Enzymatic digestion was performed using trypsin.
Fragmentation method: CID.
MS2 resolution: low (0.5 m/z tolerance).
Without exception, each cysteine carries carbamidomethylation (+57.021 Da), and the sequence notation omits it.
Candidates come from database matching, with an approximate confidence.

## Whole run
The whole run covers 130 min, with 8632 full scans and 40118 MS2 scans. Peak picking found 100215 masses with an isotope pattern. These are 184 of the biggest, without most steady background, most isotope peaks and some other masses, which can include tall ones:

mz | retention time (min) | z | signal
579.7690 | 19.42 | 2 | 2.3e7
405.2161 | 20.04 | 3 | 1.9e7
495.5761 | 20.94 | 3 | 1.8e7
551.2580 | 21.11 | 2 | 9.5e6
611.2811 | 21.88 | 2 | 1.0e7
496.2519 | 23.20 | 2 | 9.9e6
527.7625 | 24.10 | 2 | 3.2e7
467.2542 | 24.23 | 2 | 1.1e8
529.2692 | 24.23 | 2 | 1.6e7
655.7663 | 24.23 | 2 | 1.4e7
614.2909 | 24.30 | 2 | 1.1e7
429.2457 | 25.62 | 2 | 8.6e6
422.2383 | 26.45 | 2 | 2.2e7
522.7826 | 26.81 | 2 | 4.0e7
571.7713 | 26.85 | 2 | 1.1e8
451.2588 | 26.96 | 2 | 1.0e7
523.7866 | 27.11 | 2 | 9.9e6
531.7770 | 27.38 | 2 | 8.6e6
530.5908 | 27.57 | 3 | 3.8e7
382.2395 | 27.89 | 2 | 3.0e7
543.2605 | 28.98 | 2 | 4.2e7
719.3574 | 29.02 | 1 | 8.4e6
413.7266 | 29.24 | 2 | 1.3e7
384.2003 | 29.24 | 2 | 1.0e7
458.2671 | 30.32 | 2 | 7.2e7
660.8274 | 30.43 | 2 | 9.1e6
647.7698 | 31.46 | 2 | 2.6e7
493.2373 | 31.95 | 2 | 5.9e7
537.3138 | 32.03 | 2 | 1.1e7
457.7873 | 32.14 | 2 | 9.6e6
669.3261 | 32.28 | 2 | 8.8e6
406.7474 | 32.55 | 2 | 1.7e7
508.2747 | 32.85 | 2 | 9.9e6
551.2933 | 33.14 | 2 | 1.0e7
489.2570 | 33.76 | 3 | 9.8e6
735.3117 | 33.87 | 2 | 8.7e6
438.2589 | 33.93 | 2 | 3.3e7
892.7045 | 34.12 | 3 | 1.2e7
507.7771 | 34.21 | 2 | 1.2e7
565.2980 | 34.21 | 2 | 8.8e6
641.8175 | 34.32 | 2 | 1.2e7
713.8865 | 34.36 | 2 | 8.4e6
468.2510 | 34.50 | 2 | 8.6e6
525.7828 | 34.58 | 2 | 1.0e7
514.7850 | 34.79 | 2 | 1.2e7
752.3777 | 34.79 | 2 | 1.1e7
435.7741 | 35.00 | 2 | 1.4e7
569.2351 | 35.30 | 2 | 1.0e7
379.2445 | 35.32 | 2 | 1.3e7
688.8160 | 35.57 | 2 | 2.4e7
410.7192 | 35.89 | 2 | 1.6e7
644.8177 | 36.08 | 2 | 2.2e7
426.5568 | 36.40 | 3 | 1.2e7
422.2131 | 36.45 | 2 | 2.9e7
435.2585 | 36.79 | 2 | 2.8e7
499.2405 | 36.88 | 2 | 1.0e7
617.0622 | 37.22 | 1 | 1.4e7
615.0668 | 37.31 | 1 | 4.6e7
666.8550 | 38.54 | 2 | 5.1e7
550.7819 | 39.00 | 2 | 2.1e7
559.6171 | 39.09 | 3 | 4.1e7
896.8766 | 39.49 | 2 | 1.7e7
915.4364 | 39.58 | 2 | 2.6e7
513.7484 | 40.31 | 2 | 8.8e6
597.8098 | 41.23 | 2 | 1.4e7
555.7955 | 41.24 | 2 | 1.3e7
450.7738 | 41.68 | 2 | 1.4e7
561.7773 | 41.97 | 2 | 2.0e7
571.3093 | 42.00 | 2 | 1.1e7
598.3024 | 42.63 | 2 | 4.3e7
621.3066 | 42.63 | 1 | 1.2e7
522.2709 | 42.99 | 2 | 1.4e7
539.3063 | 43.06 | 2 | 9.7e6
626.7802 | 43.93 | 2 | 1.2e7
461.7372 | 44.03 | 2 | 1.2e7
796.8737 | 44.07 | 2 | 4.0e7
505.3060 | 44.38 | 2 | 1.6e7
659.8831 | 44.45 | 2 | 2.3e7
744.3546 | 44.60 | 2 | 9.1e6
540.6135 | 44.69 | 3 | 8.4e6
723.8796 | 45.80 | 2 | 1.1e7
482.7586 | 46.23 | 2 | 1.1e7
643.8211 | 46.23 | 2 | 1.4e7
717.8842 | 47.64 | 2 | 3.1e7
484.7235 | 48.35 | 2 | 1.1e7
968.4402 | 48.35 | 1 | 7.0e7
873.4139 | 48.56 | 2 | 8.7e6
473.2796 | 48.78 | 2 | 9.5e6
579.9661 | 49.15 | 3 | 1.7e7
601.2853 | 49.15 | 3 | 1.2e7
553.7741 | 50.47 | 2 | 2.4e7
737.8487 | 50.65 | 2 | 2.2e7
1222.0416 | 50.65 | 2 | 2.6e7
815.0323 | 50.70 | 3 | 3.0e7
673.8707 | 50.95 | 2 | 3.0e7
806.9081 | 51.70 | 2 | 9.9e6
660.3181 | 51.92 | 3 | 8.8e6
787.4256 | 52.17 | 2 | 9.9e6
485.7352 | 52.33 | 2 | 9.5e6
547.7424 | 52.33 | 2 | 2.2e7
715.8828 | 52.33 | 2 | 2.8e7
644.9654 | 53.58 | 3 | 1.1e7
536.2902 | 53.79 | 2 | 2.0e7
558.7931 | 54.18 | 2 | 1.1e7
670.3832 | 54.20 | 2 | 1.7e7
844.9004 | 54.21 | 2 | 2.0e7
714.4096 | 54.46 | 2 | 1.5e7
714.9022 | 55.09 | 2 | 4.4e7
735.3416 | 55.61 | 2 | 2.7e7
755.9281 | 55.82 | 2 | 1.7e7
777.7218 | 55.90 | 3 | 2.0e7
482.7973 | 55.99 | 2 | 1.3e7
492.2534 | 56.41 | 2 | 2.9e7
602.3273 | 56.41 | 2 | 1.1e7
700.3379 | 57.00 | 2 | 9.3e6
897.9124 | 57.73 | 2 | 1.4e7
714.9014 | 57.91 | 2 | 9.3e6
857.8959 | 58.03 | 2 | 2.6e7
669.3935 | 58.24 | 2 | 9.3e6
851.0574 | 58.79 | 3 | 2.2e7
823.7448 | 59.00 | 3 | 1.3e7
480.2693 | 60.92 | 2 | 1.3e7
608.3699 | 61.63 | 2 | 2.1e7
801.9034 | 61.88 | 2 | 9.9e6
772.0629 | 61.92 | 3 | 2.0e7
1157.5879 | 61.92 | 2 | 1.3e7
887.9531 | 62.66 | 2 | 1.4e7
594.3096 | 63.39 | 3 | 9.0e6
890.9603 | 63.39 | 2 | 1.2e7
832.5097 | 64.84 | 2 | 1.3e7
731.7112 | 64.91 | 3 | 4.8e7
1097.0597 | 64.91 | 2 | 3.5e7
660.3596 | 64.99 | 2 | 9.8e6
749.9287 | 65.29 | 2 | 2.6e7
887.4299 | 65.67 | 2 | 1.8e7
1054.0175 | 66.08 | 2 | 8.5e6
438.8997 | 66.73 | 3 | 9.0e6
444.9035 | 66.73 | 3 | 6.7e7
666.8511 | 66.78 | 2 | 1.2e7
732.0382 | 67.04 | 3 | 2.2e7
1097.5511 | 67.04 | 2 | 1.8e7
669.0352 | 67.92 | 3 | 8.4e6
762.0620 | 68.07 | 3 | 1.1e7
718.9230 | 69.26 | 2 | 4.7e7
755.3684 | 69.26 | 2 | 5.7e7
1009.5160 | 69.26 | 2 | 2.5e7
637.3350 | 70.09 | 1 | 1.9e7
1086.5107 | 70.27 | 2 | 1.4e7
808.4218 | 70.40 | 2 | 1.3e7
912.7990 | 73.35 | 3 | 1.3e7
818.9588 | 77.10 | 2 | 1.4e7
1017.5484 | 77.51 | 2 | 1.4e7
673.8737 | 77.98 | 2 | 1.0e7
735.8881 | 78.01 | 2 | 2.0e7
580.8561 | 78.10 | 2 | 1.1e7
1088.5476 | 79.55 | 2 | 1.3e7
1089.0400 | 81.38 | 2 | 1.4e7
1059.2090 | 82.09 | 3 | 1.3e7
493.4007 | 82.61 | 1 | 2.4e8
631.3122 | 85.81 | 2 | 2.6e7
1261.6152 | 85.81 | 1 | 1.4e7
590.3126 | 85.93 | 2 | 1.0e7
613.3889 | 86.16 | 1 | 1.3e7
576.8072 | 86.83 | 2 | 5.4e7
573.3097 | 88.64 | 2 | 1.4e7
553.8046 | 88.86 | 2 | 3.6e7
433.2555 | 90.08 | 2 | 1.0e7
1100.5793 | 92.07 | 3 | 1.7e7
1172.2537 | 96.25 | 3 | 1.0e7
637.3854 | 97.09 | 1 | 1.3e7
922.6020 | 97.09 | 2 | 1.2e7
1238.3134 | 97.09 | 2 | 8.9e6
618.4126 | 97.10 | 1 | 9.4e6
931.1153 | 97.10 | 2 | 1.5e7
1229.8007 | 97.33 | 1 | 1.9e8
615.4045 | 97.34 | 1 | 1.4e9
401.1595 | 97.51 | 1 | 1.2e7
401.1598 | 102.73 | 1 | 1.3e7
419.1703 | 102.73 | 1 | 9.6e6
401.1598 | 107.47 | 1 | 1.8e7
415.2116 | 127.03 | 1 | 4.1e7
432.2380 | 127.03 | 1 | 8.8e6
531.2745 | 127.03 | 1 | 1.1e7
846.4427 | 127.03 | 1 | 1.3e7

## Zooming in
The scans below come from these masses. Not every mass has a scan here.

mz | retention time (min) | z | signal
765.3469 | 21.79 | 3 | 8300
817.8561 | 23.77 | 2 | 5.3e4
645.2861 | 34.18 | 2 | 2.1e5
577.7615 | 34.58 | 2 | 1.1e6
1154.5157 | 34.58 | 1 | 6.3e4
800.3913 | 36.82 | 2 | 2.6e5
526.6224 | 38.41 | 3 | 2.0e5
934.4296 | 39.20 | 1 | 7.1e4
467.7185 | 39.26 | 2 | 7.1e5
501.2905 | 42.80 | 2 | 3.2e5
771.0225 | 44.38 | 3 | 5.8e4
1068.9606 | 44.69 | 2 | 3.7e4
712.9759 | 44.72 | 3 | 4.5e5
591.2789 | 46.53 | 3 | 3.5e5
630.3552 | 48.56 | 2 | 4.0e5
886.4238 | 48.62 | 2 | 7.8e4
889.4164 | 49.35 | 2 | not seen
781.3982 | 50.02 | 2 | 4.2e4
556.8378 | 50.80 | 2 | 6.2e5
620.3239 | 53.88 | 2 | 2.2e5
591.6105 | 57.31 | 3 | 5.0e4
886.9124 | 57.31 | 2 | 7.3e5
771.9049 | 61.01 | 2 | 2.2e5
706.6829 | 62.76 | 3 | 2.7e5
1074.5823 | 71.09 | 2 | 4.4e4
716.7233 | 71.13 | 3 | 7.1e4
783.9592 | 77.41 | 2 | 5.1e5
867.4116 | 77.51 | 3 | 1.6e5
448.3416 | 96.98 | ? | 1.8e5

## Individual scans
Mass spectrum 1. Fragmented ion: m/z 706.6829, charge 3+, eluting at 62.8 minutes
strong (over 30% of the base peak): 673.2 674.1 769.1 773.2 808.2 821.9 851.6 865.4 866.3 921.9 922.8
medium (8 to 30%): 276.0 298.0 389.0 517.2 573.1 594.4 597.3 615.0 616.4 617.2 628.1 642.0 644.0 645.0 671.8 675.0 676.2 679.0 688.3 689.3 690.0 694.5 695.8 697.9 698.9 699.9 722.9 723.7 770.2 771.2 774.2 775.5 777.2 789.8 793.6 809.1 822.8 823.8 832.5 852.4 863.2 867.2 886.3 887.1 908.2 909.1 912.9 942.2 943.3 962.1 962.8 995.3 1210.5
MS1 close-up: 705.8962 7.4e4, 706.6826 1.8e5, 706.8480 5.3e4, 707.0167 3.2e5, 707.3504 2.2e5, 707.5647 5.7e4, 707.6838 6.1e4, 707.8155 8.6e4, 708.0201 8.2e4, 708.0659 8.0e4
First choice: DCLSGWGGHVYLVTPTEVK
Estimated probability: 99%
Peak assignments: 573.1 is y5, 886.3 is y8 +LVT, 671.8 is y12++, 793.6 is y14++ +WG, 865.4 is y16++ +SG, 921.9 is y17++ +L, 615.0 is y17+++, 276.0 is b2 +DC, 389.0 is b3 +L, 673.2 is b12++, 722.9 is b13++ +V, 773.2 is y7 or b14++, 821.9 is y15++ or b15++

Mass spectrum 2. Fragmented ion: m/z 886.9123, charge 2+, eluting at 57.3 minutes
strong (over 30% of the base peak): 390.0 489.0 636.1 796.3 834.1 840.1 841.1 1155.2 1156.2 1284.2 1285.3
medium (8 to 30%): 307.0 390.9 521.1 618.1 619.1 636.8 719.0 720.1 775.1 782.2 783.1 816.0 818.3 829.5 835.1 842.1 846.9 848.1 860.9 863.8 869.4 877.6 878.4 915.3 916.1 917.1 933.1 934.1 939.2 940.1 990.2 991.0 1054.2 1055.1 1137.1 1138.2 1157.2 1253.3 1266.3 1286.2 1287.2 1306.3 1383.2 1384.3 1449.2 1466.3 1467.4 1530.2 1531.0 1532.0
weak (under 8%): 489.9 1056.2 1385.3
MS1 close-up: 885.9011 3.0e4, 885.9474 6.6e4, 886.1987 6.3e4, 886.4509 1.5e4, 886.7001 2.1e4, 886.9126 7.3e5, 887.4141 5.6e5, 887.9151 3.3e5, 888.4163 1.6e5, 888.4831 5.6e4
First choice: NQFVETDVGFDTICK
Estimated probability: 99%
Peak assignments: 307.0 is y2 +CK, 521.1 is y4 +TI, 636.1 is y5 +D, 783.1 is y6 +F, 840.1 is y7 +G, 939.2 is y8 +V, 1054.2 is y9 +D, 1155.2 is y10 +T, 1284.2 is y11 +E, 390.0 is b3 +NQF, 489.0 is b4 +V, 618.1 is b5 +E, 719.0 is b6 +T, 834.1 is b7 +D, 933.1 is b8 +V, 990.2 is b9 +G, 1266.3 is y11-H2O, 816.0 is b7-H2O, 916.1 is b8-NH3, 877.6 is precursor-H2O++, 390.9 is b3 M+1, 489.9 is b4 M+1, 835.1 is b7 M+1, 841.1 is y7 M+1, 934.1 is b8 M+1, 940.1 is y8 M+1, 1055.1 is y9 M+1

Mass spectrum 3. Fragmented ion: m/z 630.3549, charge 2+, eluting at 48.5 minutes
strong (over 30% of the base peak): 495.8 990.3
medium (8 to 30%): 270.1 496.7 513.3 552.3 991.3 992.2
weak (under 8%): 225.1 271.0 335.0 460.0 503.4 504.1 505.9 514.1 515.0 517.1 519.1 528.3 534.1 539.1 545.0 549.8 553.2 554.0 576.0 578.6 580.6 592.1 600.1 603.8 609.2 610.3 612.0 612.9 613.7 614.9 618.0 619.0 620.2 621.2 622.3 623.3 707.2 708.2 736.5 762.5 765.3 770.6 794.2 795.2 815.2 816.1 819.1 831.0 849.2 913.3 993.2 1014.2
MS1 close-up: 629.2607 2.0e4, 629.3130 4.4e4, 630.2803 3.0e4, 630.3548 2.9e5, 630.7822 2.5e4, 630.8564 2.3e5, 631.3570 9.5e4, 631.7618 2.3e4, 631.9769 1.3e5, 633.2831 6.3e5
First choice: GVIPVSSCLTVK
Estimated probability: 99%
Peak assignments: 620.2 is y5, 794.2 is y7 +SS, 990.3 is y9 +PV, 495.8 is y9++, 552.3 is y10++ +I, 270.1 is b3 +GVI, 553.2 is b6 +PVS, 621.2 is precursor-H2O++, 795.2 is y7 M+1, 991.3 is y9 M+1

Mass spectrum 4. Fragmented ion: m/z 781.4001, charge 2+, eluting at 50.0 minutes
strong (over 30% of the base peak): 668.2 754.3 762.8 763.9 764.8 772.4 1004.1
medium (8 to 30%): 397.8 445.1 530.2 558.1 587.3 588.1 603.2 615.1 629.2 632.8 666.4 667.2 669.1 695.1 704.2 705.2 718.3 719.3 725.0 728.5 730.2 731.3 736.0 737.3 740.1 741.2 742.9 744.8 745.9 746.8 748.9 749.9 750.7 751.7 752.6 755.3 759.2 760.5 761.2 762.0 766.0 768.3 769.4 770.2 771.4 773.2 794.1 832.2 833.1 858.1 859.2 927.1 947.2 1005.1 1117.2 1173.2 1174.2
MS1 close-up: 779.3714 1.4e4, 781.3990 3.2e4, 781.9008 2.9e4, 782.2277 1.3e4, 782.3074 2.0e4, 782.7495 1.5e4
First choice: ILAM(ox)IGDGATDLEAR
Estimated probability: 85%
Other contenders: TLVMIGDGATDLEAR, probability 10%
Another sequence also explains some of the peaks.
Peak assignments, taking the likeliest candidate: 603.2 is y5, 704.2 is y6 +T, 832.2 is y8 +GA, 947.2 is y9 +D, 1004.1 is y10 +G, 1117.2 is y11 +I, 632.8 is y12++ +M(ox), 668.2 is y13++ +A, 445.1 is b4, 558.1 is b5 +I, 615.1 is b6 +G, 730.2 is b7 +D, 858.1 is b9 +GA, 530.2 is a5, 772.4 is precursor-H2O++, 705.2 is y6 M+1, 833.1 is y8 M+1, 1005.1 is y10 M+1

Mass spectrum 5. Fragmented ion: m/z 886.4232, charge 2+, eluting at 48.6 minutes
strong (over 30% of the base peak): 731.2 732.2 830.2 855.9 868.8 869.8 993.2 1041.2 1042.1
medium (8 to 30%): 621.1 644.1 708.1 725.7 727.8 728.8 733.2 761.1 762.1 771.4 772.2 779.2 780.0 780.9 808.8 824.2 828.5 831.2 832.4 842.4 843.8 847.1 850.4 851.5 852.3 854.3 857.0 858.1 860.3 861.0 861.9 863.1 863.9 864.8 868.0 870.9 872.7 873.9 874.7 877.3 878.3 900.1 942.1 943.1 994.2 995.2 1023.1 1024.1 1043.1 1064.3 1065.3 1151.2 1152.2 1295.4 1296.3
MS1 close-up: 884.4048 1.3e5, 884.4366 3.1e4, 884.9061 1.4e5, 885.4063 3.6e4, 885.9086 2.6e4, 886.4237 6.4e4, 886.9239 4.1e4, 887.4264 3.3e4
First choice: DPYTGSSAYVPAEISSK
Estimated probability: 99%
Peak assignments: 731.2 is y7, 830.2 is y8 +V, 993.2 is y9 +Y, 1064.3 is y10 +A, 1151.2 is y11 +S, 1295.4 is y13 +GS, 621.1 is b6, 708.1 is b7 +S, 779.2 is b8 +A, 942.1 is b9 +Y, 1041.2 is b10 +V, 761.1 is b8-H2O, 877.3 is precursor-H2O++, 732.2 is y7 M+1, 780.0 is b8 M+1, 831.2 is y8 M+1, 943.1 is b9 M+1, 994.2 is y9 M+1, 1042.1 is b10 M+1, 1296.3 is y13 M+1

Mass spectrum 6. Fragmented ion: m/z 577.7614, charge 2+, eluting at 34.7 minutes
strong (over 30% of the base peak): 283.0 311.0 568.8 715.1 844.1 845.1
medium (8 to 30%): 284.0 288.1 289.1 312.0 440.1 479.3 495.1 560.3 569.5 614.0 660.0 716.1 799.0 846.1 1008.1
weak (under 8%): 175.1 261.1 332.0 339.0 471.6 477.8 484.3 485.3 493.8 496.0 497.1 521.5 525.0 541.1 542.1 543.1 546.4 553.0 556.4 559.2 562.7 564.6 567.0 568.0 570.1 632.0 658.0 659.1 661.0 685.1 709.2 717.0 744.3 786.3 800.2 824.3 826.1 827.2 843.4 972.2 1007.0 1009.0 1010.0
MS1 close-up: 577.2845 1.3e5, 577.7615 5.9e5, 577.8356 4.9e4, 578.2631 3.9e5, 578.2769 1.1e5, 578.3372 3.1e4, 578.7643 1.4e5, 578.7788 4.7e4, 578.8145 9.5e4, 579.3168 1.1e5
First choice: FYEGYYANK
Estimated probability: 99%
Peak assignments: 261.1 is y2 +NK, 332.0 is y3 +A, 495.1 is y4 +Y, 658.0 is y5 +Y, 715.1 is y6 +G, 844.1 is y7 +E, 311.0 is b2 +FY, 440.1 is b3 +E, 660.0 is b5 +GY, 1008.1 is b8 +YAN, 826.1 is y7-H2O, 827.2 is y7-NH3, 283.0 is a2, 568.8 is precursor-H2O++, 569.5 is precursor-NH3++, 496.0 is y4 M+1, 661.0 is b5 M+1, 716.1 is y6 M+1, 845.1 is y7 M+1, 1009.0 is b8 M+1

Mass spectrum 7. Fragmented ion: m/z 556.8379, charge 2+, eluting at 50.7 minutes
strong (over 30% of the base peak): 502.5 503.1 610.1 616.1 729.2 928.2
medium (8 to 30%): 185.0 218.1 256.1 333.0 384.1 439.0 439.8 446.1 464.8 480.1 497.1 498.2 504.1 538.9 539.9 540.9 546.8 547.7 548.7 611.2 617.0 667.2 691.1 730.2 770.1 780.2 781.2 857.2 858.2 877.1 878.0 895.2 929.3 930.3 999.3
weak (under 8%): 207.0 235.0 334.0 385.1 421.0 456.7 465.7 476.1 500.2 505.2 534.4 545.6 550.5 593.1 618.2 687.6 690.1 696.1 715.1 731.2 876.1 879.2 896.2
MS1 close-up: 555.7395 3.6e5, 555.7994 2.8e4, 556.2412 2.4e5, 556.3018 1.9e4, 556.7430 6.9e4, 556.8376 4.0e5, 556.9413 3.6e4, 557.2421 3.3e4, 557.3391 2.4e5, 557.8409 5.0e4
First choice: IAAQLLGLDAK
Estimated probability: 99%
Peak assignments: 218.1 is y2 +AK, 333.0 is y3 +D, 446.1 is y4 +L, 503.1 is y5 +G, 616.1 is y6 +L, 729.2 is y7 +L, 857.2 is y8 +Q, 928.2 is y9 +A, 464.8 is y9++, 999.3 is y10 +A, 500.2 is y10++, 185.0 is b2 +IA, 256.1 is b3 +A, 384.1 is b4 +Q, 497.1 is b5 +L, 610.1 is b6 +L, 667.2 is b7 +G, 780.2 is b8 +L, 895.2 is b9 +D, 480.1 is b5-NH3, 593.1 is b6-NH3, 547.7 is precursor-H2O++, 498.2 is b5 M+1, 504.1 is y5 M+1, 611.2 is b6 M+1, 617.0 is y6 M+1, 730.2 is y7 M+1, 781.2 is b8 M+1, 858.2 is y8 M+1, 896.2 is b9 M+1, 929.3 is y9 M+1

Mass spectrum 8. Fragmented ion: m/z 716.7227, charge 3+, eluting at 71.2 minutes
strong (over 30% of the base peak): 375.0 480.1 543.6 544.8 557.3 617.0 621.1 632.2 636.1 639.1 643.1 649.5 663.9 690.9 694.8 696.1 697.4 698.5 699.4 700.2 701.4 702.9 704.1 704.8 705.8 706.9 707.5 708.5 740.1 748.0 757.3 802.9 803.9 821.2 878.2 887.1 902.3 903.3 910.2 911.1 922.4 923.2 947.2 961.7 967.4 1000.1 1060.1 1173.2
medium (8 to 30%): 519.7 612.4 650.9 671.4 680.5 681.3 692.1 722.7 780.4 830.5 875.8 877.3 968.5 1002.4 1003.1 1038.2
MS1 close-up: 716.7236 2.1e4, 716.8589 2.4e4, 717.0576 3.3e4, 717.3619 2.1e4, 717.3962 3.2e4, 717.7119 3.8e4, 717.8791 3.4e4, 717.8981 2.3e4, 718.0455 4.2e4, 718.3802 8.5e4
First choice: TTLVEPTSGNTGIGLAFIAASK
Estimated probability: 90%
Peak assignments: 707.5 is y7, 877.3 is y9 +GL, 632.2 is y13++, 704.1 is y15++ +SG, 802.9 is y17++ +PT, 757.3 is b16++, 830.5 is b17++ +F, 887.1 is b18++ +I, 922.4 is b19++ +A

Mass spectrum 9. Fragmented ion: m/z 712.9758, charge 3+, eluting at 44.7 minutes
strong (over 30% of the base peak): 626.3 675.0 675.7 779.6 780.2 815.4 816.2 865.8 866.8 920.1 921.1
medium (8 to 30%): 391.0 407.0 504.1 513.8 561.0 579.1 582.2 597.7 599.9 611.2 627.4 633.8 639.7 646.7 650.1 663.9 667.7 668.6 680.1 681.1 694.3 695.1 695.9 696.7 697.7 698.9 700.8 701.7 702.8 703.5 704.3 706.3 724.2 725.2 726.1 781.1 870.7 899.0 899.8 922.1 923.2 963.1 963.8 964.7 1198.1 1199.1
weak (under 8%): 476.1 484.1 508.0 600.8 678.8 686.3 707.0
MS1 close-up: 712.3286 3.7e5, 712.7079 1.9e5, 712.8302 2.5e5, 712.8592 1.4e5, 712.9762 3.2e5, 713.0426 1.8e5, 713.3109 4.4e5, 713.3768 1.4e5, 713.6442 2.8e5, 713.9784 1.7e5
First choice: YGWTAFCGPAGPHGQASCGR
Estimated probability: 90%
Peak assignments: 513.8 is y10++, 597.7 is y12++ +PA, 626.3 is y13++ +G, 706.3 is y14++ +C, 780.2 is y15++ +F, 815.4 is y16++ +A, 865.8 is y17++ +T, 407.0 is b3 +YGW, 508.0 is b4 +T, 579.1 is b5 +A

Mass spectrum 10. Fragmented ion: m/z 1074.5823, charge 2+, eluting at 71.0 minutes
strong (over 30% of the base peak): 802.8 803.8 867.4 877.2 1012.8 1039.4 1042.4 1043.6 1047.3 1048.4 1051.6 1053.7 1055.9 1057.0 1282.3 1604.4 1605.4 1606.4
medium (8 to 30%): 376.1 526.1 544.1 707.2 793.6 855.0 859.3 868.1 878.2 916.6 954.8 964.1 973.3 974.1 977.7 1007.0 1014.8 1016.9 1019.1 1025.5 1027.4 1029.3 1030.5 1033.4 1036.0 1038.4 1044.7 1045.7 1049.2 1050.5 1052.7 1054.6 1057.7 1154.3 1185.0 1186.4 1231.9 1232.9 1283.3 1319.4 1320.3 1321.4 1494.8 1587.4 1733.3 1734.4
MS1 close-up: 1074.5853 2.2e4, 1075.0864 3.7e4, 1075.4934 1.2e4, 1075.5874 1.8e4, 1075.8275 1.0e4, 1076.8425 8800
Same neutral mass as scan 8, in a different charge state and at about the same time. The peaks in common include that scan's y7, y9 and y17++.
First choice: TTLVEPTSGNTGIGLAFIAASK
Estimated probability: 90%
Peak assignments: 376.1 is y4, 707.2 is y7 +AFI, 877.2 is y9 +GL, 1047.3 is y11 +GI, 1319.4 is y14 +GNT, 1604.4 is y17 +PTS, 802.8 is y17++, 867.4 is y18++ +E, 544.1 is b5, 859.3 is y9-H2O, 526.1 is b5-H2O, 868.1 is b9-H2O, 973.3 is y10-NH3 or y20++, 878.2 is y9 M+1, 1320.3 is y14 M+1, 1605.4 is y17 M+1

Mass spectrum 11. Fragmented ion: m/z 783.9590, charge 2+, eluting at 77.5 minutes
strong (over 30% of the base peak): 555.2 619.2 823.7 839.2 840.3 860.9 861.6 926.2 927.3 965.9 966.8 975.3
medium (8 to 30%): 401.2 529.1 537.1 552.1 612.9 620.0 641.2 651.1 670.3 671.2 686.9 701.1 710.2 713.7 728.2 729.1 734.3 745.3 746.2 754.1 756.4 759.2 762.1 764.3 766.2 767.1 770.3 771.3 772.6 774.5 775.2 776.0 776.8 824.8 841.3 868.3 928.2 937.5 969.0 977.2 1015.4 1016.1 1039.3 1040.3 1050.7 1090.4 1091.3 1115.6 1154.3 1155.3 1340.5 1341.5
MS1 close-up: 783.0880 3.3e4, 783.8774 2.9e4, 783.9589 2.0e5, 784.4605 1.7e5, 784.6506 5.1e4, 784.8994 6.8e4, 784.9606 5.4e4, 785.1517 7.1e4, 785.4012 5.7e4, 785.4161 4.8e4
First choice: LLGEDLSPELVILR
Estimated probability: 75%
Other contenders: LLGEDISPELVILR, probability 10%
I/L variants: identical fragment masses.
Peak assignments, taking the likeliest candidate: 401.2 is y3 +ILR, 839.2 is y7, 926.2 is y8 +S, 1039.3 is y9 +L, 1154.3 is y10 +D, 1340.5 is y12 +GE, 641.2 is b6, 728.2 is b7 +S, 710.2 is b7-H2O, 840.3 is y7 M+1, 1040.3 is y9 M+1, 1341.5 is y12 M+1

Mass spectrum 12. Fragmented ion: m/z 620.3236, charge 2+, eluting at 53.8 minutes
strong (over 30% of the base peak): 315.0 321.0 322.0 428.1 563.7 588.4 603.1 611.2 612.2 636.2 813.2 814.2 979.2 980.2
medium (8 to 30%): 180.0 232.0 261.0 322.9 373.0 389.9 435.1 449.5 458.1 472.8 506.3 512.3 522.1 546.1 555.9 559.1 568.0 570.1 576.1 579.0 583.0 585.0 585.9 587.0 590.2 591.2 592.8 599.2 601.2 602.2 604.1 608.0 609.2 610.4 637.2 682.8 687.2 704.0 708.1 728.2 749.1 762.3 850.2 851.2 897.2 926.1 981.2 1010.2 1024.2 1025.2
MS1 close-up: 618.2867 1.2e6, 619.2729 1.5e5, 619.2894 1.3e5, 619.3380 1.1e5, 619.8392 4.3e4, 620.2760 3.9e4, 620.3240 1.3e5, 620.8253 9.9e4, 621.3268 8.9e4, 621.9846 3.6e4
First choice: LM(ox)ETINSIFR
Estimated probability: 99%
Peak assignments: 322.0 is y2 +FR, 435.1 is y3 +I, 522.1 is y4 +S, 636.2 is y5 +N, 749.1 is y6 +I, 850.2 is y7 +T, 979.2 is y8 +E, 563.7 is y9++ +M(ox), 261.0 is b2 +LM(ox), 389.9 is b3 +E, 611.2 is precursor-H2O++, 637.2 is y5 M+1, 980.2 is y8 M+1

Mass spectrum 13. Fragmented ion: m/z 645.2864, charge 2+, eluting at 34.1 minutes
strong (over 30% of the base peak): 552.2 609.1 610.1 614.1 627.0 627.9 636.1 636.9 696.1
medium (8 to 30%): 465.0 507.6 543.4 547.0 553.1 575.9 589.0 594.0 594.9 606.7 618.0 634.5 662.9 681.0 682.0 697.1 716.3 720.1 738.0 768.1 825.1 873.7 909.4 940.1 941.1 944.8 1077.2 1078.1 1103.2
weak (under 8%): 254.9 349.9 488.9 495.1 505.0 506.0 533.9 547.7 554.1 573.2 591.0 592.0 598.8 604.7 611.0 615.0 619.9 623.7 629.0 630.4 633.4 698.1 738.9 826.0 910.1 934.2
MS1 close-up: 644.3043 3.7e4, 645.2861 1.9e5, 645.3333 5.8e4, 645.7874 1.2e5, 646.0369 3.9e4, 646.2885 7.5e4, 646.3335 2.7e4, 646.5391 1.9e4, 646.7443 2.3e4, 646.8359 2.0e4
First choice: GEYDESGPSIVH
Estimated probability: 99%
Peak assignments: 254.9 is y2 +VH, 609.1 is y6, 696.1 is y7 +S, 825.1 is y8 +E, 940.1 is y9 +D, 1103.2 is y10 +Y, 465.0 is b4, 594.0 is b5 +E, 681.0 is b6 +S, 738.0 is b7 +G, 591.0 is y6-H2O, 575.9 is b5-H2O, 720.1 is b7-H2O, 552.2 is y5 or y10++, 636.1 is precursor-H2O++, 594.9 is b5 M+1, 682.0 is b6 M+1, 697.1 is y7 M+1, 738.9 is b7 M+1, 826.0 is y8 M+1, 941.1 is y9 M+1

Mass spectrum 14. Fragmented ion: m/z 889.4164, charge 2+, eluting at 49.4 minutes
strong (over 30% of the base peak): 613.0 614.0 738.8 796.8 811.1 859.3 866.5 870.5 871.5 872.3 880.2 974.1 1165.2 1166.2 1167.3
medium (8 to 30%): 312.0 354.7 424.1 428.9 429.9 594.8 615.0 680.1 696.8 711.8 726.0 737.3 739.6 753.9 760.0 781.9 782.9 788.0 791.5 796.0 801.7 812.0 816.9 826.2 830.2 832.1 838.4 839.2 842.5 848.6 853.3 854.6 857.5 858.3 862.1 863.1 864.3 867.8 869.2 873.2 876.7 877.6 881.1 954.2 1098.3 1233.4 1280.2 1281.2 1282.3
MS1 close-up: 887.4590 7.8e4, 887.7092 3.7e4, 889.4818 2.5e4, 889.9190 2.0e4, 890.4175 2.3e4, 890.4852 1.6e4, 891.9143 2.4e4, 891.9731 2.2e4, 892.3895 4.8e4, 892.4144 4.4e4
First choice: ADDPVDPDSSVTYAGLR
Estimated probability: 90%
Peak assignments: 680.1 is y6, 866.5 is y8 +SV, 1165.2 is y11 +PDS, 1280.2 is y12 +D, 738.8 is y14++ +PV, 796.8 is y15++ +D, 613.0 is b6, 1098.3 is b11, 880.2 is precursor-H2O++, 1166.2 is y11 M+1, 1281.2 is y12 M+1

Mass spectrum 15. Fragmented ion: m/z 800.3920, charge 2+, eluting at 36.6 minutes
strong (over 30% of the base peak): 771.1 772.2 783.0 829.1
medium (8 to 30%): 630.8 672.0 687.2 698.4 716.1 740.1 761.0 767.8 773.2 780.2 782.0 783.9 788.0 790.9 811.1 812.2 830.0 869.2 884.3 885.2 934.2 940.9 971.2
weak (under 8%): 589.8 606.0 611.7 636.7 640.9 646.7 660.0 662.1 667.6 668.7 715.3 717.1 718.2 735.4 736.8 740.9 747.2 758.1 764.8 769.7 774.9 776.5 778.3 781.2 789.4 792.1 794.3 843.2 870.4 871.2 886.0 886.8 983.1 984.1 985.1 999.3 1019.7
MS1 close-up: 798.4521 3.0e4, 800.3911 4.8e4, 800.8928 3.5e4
First choice: VASEDDVIPEETPAK
Estimated probability: 90%
Peak assignments: 771.1 is y7, 884.3 is y8 +I, 716.1 is b7, 829.1 is b8 +I, 811.1 is b8-H2O, 717.1 is b7 M+1, 772.2 is y7 M+1, 830.0 is b8 M+1, 885.2 is y8 M+1

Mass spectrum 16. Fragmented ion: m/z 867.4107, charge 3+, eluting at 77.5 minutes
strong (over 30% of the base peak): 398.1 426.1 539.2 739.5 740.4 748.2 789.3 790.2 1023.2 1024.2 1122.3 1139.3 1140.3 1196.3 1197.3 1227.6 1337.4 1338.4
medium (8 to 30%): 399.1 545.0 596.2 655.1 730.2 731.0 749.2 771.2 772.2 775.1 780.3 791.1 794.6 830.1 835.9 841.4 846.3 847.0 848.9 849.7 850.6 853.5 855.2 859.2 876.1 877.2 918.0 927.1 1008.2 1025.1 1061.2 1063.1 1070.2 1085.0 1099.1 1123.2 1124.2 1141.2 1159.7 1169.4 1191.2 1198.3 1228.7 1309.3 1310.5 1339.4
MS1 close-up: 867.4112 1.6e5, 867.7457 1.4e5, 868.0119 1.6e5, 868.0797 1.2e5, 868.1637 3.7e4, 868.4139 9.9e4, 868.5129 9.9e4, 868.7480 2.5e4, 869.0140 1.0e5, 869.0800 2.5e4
First choice: RRPNRAASPGGDAGDVPAM(ox)DWMEK
Estimated probability: 25%
Other contenders: RRPNRAASPGGDAGDVPAMDWM(ox)EK, probability 20%; anything else, probability 55%
The site of the modification is ambiguous.
Peak assignments, taking the likeliest candidate: 855.2 is y6, 1023.2 is y8 +PA, 1122.3 is y9 +V, 846.3 is y16++, 789.3 is b16++, 1227.6 is b23++, 1024.2 is y8 M+1, 1123.2 is y9 M+1

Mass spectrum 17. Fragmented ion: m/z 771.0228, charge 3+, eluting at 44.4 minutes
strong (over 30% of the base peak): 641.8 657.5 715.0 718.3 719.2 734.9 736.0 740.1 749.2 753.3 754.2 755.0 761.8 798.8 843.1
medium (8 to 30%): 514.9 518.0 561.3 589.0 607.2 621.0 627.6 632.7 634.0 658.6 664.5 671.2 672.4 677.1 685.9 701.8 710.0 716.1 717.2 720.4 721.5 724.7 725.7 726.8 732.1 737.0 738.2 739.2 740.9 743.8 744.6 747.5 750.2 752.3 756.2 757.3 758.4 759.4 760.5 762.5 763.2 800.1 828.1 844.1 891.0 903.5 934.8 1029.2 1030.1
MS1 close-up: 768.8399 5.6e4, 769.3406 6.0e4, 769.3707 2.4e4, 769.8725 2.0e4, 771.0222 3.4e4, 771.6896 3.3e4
First choice: not identified

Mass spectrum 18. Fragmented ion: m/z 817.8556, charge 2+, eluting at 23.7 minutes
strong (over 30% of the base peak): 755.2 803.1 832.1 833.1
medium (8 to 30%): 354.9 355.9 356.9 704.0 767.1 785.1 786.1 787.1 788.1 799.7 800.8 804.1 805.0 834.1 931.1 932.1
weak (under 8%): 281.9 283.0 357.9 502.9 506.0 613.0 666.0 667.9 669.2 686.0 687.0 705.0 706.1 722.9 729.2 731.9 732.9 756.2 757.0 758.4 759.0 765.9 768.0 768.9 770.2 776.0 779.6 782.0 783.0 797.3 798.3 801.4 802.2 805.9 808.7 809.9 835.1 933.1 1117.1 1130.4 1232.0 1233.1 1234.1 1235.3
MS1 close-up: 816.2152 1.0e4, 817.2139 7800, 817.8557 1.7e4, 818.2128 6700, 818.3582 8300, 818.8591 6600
First choice: ATTEDGEVPTQDDEK
Estimated probability: 90%
Peak assignments: 506.0 is y4, 832.1 is y7 +PTQ, 931.1 is y8 +V, 704.0 is b7, 803.1 is b8 +V, 686.0 is b7-H2O, 785.1 is b8-H2O, 808.7 is precursor-H2O++, 705.0 is b7 M+1, 786.1 is b8-H2O M+1, 804.1 is b8 M+1, 833.1 is y7 M+1, 932.1 is y8 M+1

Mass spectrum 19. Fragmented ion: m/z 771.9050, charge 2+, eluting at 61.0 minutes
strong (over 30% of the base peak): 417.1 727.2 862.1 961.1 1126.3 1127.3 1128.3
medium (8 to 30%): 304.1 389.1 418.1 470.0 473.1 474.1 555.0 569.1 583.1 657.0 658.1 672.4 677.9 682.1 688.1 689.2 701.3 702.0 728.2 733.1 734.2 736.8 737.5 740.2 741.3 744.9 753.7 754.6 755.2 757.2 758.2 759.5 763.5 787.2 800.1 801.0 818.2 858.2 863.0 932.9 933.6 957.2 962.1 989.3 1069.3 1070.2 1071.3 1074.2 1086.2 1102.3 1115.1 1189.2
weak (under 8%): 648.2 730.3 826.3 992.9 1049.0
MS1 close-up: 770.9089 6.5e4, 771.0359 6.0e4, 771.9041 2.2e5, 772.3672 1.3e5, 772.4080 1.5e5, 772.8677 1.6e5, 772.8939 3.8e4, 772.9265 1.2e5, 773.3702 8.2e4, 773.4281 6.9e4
First choice: VM(ox)GIPCLVAIGPDGK
Estimated probability: 98%
Peak assignments: 473.1 is y5, 657.0 is y7 +AI, 1126.3 is y11, 417.1 is b4, 787.2 is b7 +PCL, 957.2 is b9 +VA, 1070.2 is b10 +I, 569.1 is y6-NH3, 418.1 is b4 M+1, 1071.3 is b10 M+1

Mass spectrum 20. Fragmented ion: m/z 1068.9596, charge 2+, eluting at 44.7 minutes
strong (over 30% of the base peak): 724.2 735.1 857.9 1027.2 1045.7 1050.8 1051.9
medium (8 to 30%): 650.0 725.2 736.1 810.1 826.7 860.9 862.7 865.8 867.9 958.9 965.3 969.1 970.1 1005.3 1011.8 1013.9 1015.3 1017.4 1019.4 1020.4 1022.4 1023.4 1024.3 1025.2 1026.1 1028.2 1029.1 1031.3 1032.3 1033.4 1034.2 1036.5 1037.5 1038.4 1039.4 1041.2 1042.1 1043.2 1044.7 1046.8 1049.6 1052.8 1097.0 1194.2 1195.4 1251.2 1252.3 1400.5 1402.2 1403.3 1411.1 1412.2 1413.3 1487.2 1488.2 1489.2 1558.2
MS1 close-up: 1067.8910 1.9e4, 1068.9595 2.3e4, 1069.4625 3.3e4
First choice: YGWTAFCGPAGPHGQASCGR
Estimated probability: 90%
Peak assignments: 735.1 is y7, 969.1 is y9 +PH, 1026.1 is y10 +G, 1194.2 is y12 +PA, 1251.2 is y13 +G, 1558.2 is y15 +FC, 865.8 is y17++ +TA, 958.9 is y18++ +W, 1402.2 is b13, 736.1 is y7 M+1, 1252.3 is y13 M+1

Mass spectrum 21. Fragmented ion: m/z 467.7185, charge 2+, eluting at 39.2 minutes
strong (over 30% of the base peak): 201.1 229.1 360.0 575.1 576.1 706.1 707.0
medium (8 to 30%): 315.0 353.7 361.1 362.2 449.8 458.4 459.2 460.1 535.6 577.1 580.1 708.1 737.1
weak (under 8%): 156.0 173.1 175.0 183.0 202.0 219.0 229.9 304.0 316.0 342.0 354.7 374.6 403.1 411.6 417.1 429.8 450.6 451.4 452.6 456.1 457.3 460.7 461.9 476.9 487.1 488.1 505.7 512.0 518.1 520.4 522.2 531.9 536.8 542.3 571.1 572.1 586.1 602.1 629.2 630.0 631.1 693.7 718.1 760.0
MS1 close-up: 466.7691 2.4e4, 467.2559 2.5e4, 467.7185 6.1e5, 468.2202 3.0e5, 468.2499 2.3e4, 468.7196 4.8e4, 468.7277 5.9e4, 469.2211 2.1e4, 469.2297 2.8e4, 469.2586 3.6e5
First choice: DLMGDVER
Estimated probability: 85%
Other contenders: anything else, probability 15%
Peak assignments: 175.0 is y1 +R, 304.0 is y2 +E, 403.1 is y3 +V, 518.1 is y4 +D, 575.1 is y5 +G, 706.1 is y6 +M, 353.7 is y6++, 229.1 is b2 +DL, 360.0 is b3 +M, 417.1 is b4 +G, 760.0 is b7 +DVE, 342.0 is b3-H2O, 201.1 is a2, 458.4 is precursor-H2O++, 361.1 is b3 M+1, 576.1 is y5 M+1, 707.0 is y6 M+1

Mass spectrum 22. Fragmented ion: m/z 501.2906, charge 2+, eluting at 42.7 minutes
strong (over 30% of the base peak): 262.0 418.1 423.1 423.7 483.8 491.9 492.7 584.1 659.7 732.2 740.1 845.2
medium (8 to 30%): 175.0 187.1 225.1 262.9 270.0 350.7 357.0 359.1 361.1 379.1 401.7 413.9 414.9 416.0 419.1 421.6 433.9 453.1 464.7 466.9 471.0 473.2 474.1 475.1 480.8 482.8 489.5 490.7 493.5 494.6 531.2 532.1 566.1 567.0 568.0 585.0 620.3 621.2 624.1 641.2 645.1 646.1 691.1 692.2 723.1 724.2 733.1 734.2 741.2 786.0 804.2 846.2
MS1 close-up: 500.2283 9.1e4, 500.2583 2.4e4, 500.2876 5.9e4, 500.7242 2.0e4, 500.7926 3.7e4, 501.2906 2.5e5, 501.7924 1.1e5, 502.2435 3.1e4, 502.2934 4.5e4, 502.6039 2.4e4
First choice: GVLSNIGVSR
Estimated probability: 99%
Peak assignments: 175.0 is y1 +R, 262.0 is y2 +S, 361.1 is y3 +V, 418.1 is y4 +G, 531.2 is y5 +I, 645.1 is y6 +N, 732.2 is y7 +S, 845.2 is y8 +L, 423.1 is y8++, 270.0 is b3 +GVL, 357.0 is b4 +S, 471.0 is b5 +N, 584.1 is b6 +I, 641.2 is b7 +G, 740.1 is b8 +V, 453.1 is b5-H2O, 566.1 is b6-H2O, 624.1 is b7-NH3, 491.9 is precursor-H2O++, 419.1 is y4 M+1, 585.0 is b6 M+1, 646.1 is y6 M+1, 733.1 is y7 M+1, 741.2 is b8 M+1, 846.2 is y8 M+1

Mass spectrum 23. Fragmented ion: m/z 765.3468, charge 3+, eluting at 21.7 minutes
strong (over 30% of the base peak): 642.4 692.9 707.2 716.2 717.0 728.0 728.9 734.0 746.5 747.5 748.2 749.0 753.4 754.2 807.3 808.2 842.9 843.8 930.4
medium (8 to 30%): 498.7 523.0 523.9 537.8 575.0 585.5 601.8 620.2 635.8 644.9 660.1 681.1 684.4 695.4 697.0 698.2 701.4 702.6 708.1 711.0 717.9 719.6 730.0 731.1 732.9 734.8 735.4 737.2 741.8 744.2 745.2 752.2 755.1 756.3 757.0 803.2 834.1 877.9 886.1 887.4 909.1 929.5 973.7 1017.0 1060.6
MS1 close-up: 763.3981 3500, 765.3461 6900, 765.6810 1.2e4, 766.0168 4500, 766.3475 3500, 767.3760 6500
First choice: SSSSSSSAASATNSSPAAAATSNHR
Estimated probability: 99%
Peak assignments: 756.3 is y7, 585.5 is y12++, 642.4 is y13++ +N, 692.9 is y14++ +T, 807.3 is y17++ +ASA, 842.9 is y18++ +A, 930.4 is y20++ +SS, 973.7 is y21++ +S, 1017.0 is y22++ +S, 681.1 is b8, 752.2 is b9 +A, 1060.6 is y23++ or b24++

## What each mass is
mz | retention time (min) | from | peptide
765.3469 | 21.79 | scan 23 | SSSSSSSAASATNSSPAAAATSNHR
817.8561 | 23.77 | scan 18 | ATTEDGEVPTQDDEK
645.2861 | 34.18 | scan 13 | GEYDESGPSIVH
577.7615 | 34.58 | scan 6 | FYEGYYANK
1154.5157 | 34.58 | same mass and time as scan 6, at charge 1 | FYEGYYANK
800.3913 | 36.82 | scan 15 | VASEDDVIPEETPAK
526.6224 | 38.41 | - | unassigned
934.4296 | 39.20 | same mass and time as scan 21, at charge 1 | DLMGDVER
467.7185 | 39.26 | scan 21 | DLMGDVER
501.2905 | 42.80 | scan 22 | GVLSNIGVSR
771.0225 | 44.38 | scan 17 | unassigned
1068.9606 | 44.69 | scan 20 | YGWTAFCGPAGPHGQASCGR
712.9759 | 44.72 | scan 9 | YGWTAFCGPAGPHGQASCGR
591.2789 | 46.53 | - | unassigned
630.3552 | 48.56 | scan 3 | GVIPVSSCLTVK
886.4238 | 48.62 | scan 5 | DPYTGSSAYVPAEISSK
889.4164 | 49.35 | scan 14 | ADDPVDPDSSVTYAGLR
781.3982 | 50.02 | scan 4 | ILAM(ox)IGDGATDLEAR
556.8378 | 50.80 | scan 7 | IAAQLLGLDAK
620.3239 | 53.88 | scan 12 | LM(ox)ETINSIFR
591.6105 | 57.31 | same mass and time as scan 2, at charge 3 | NQFVETDVGFDTICK
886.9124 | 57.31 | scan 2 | NQFVETDVGFDTICK
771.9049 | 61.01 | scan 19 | VM(ox)GIPCLVAIGPDGK
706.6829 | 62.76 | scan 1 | DCLSGWGGHVYLVTPTEVK
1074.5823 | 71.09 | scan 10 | TTLVEPTSGNTGIGLAFIAASK
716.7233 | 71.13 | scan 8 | TTLVEPTSGNTGIGLAFIAASK
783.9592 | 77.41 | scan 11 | LLGEDLSPELVILR (I or L uncertain)
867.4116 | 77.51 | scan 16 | RRPNRAASPGGDAGDVPAM(ox)DWMEK (only a guess)
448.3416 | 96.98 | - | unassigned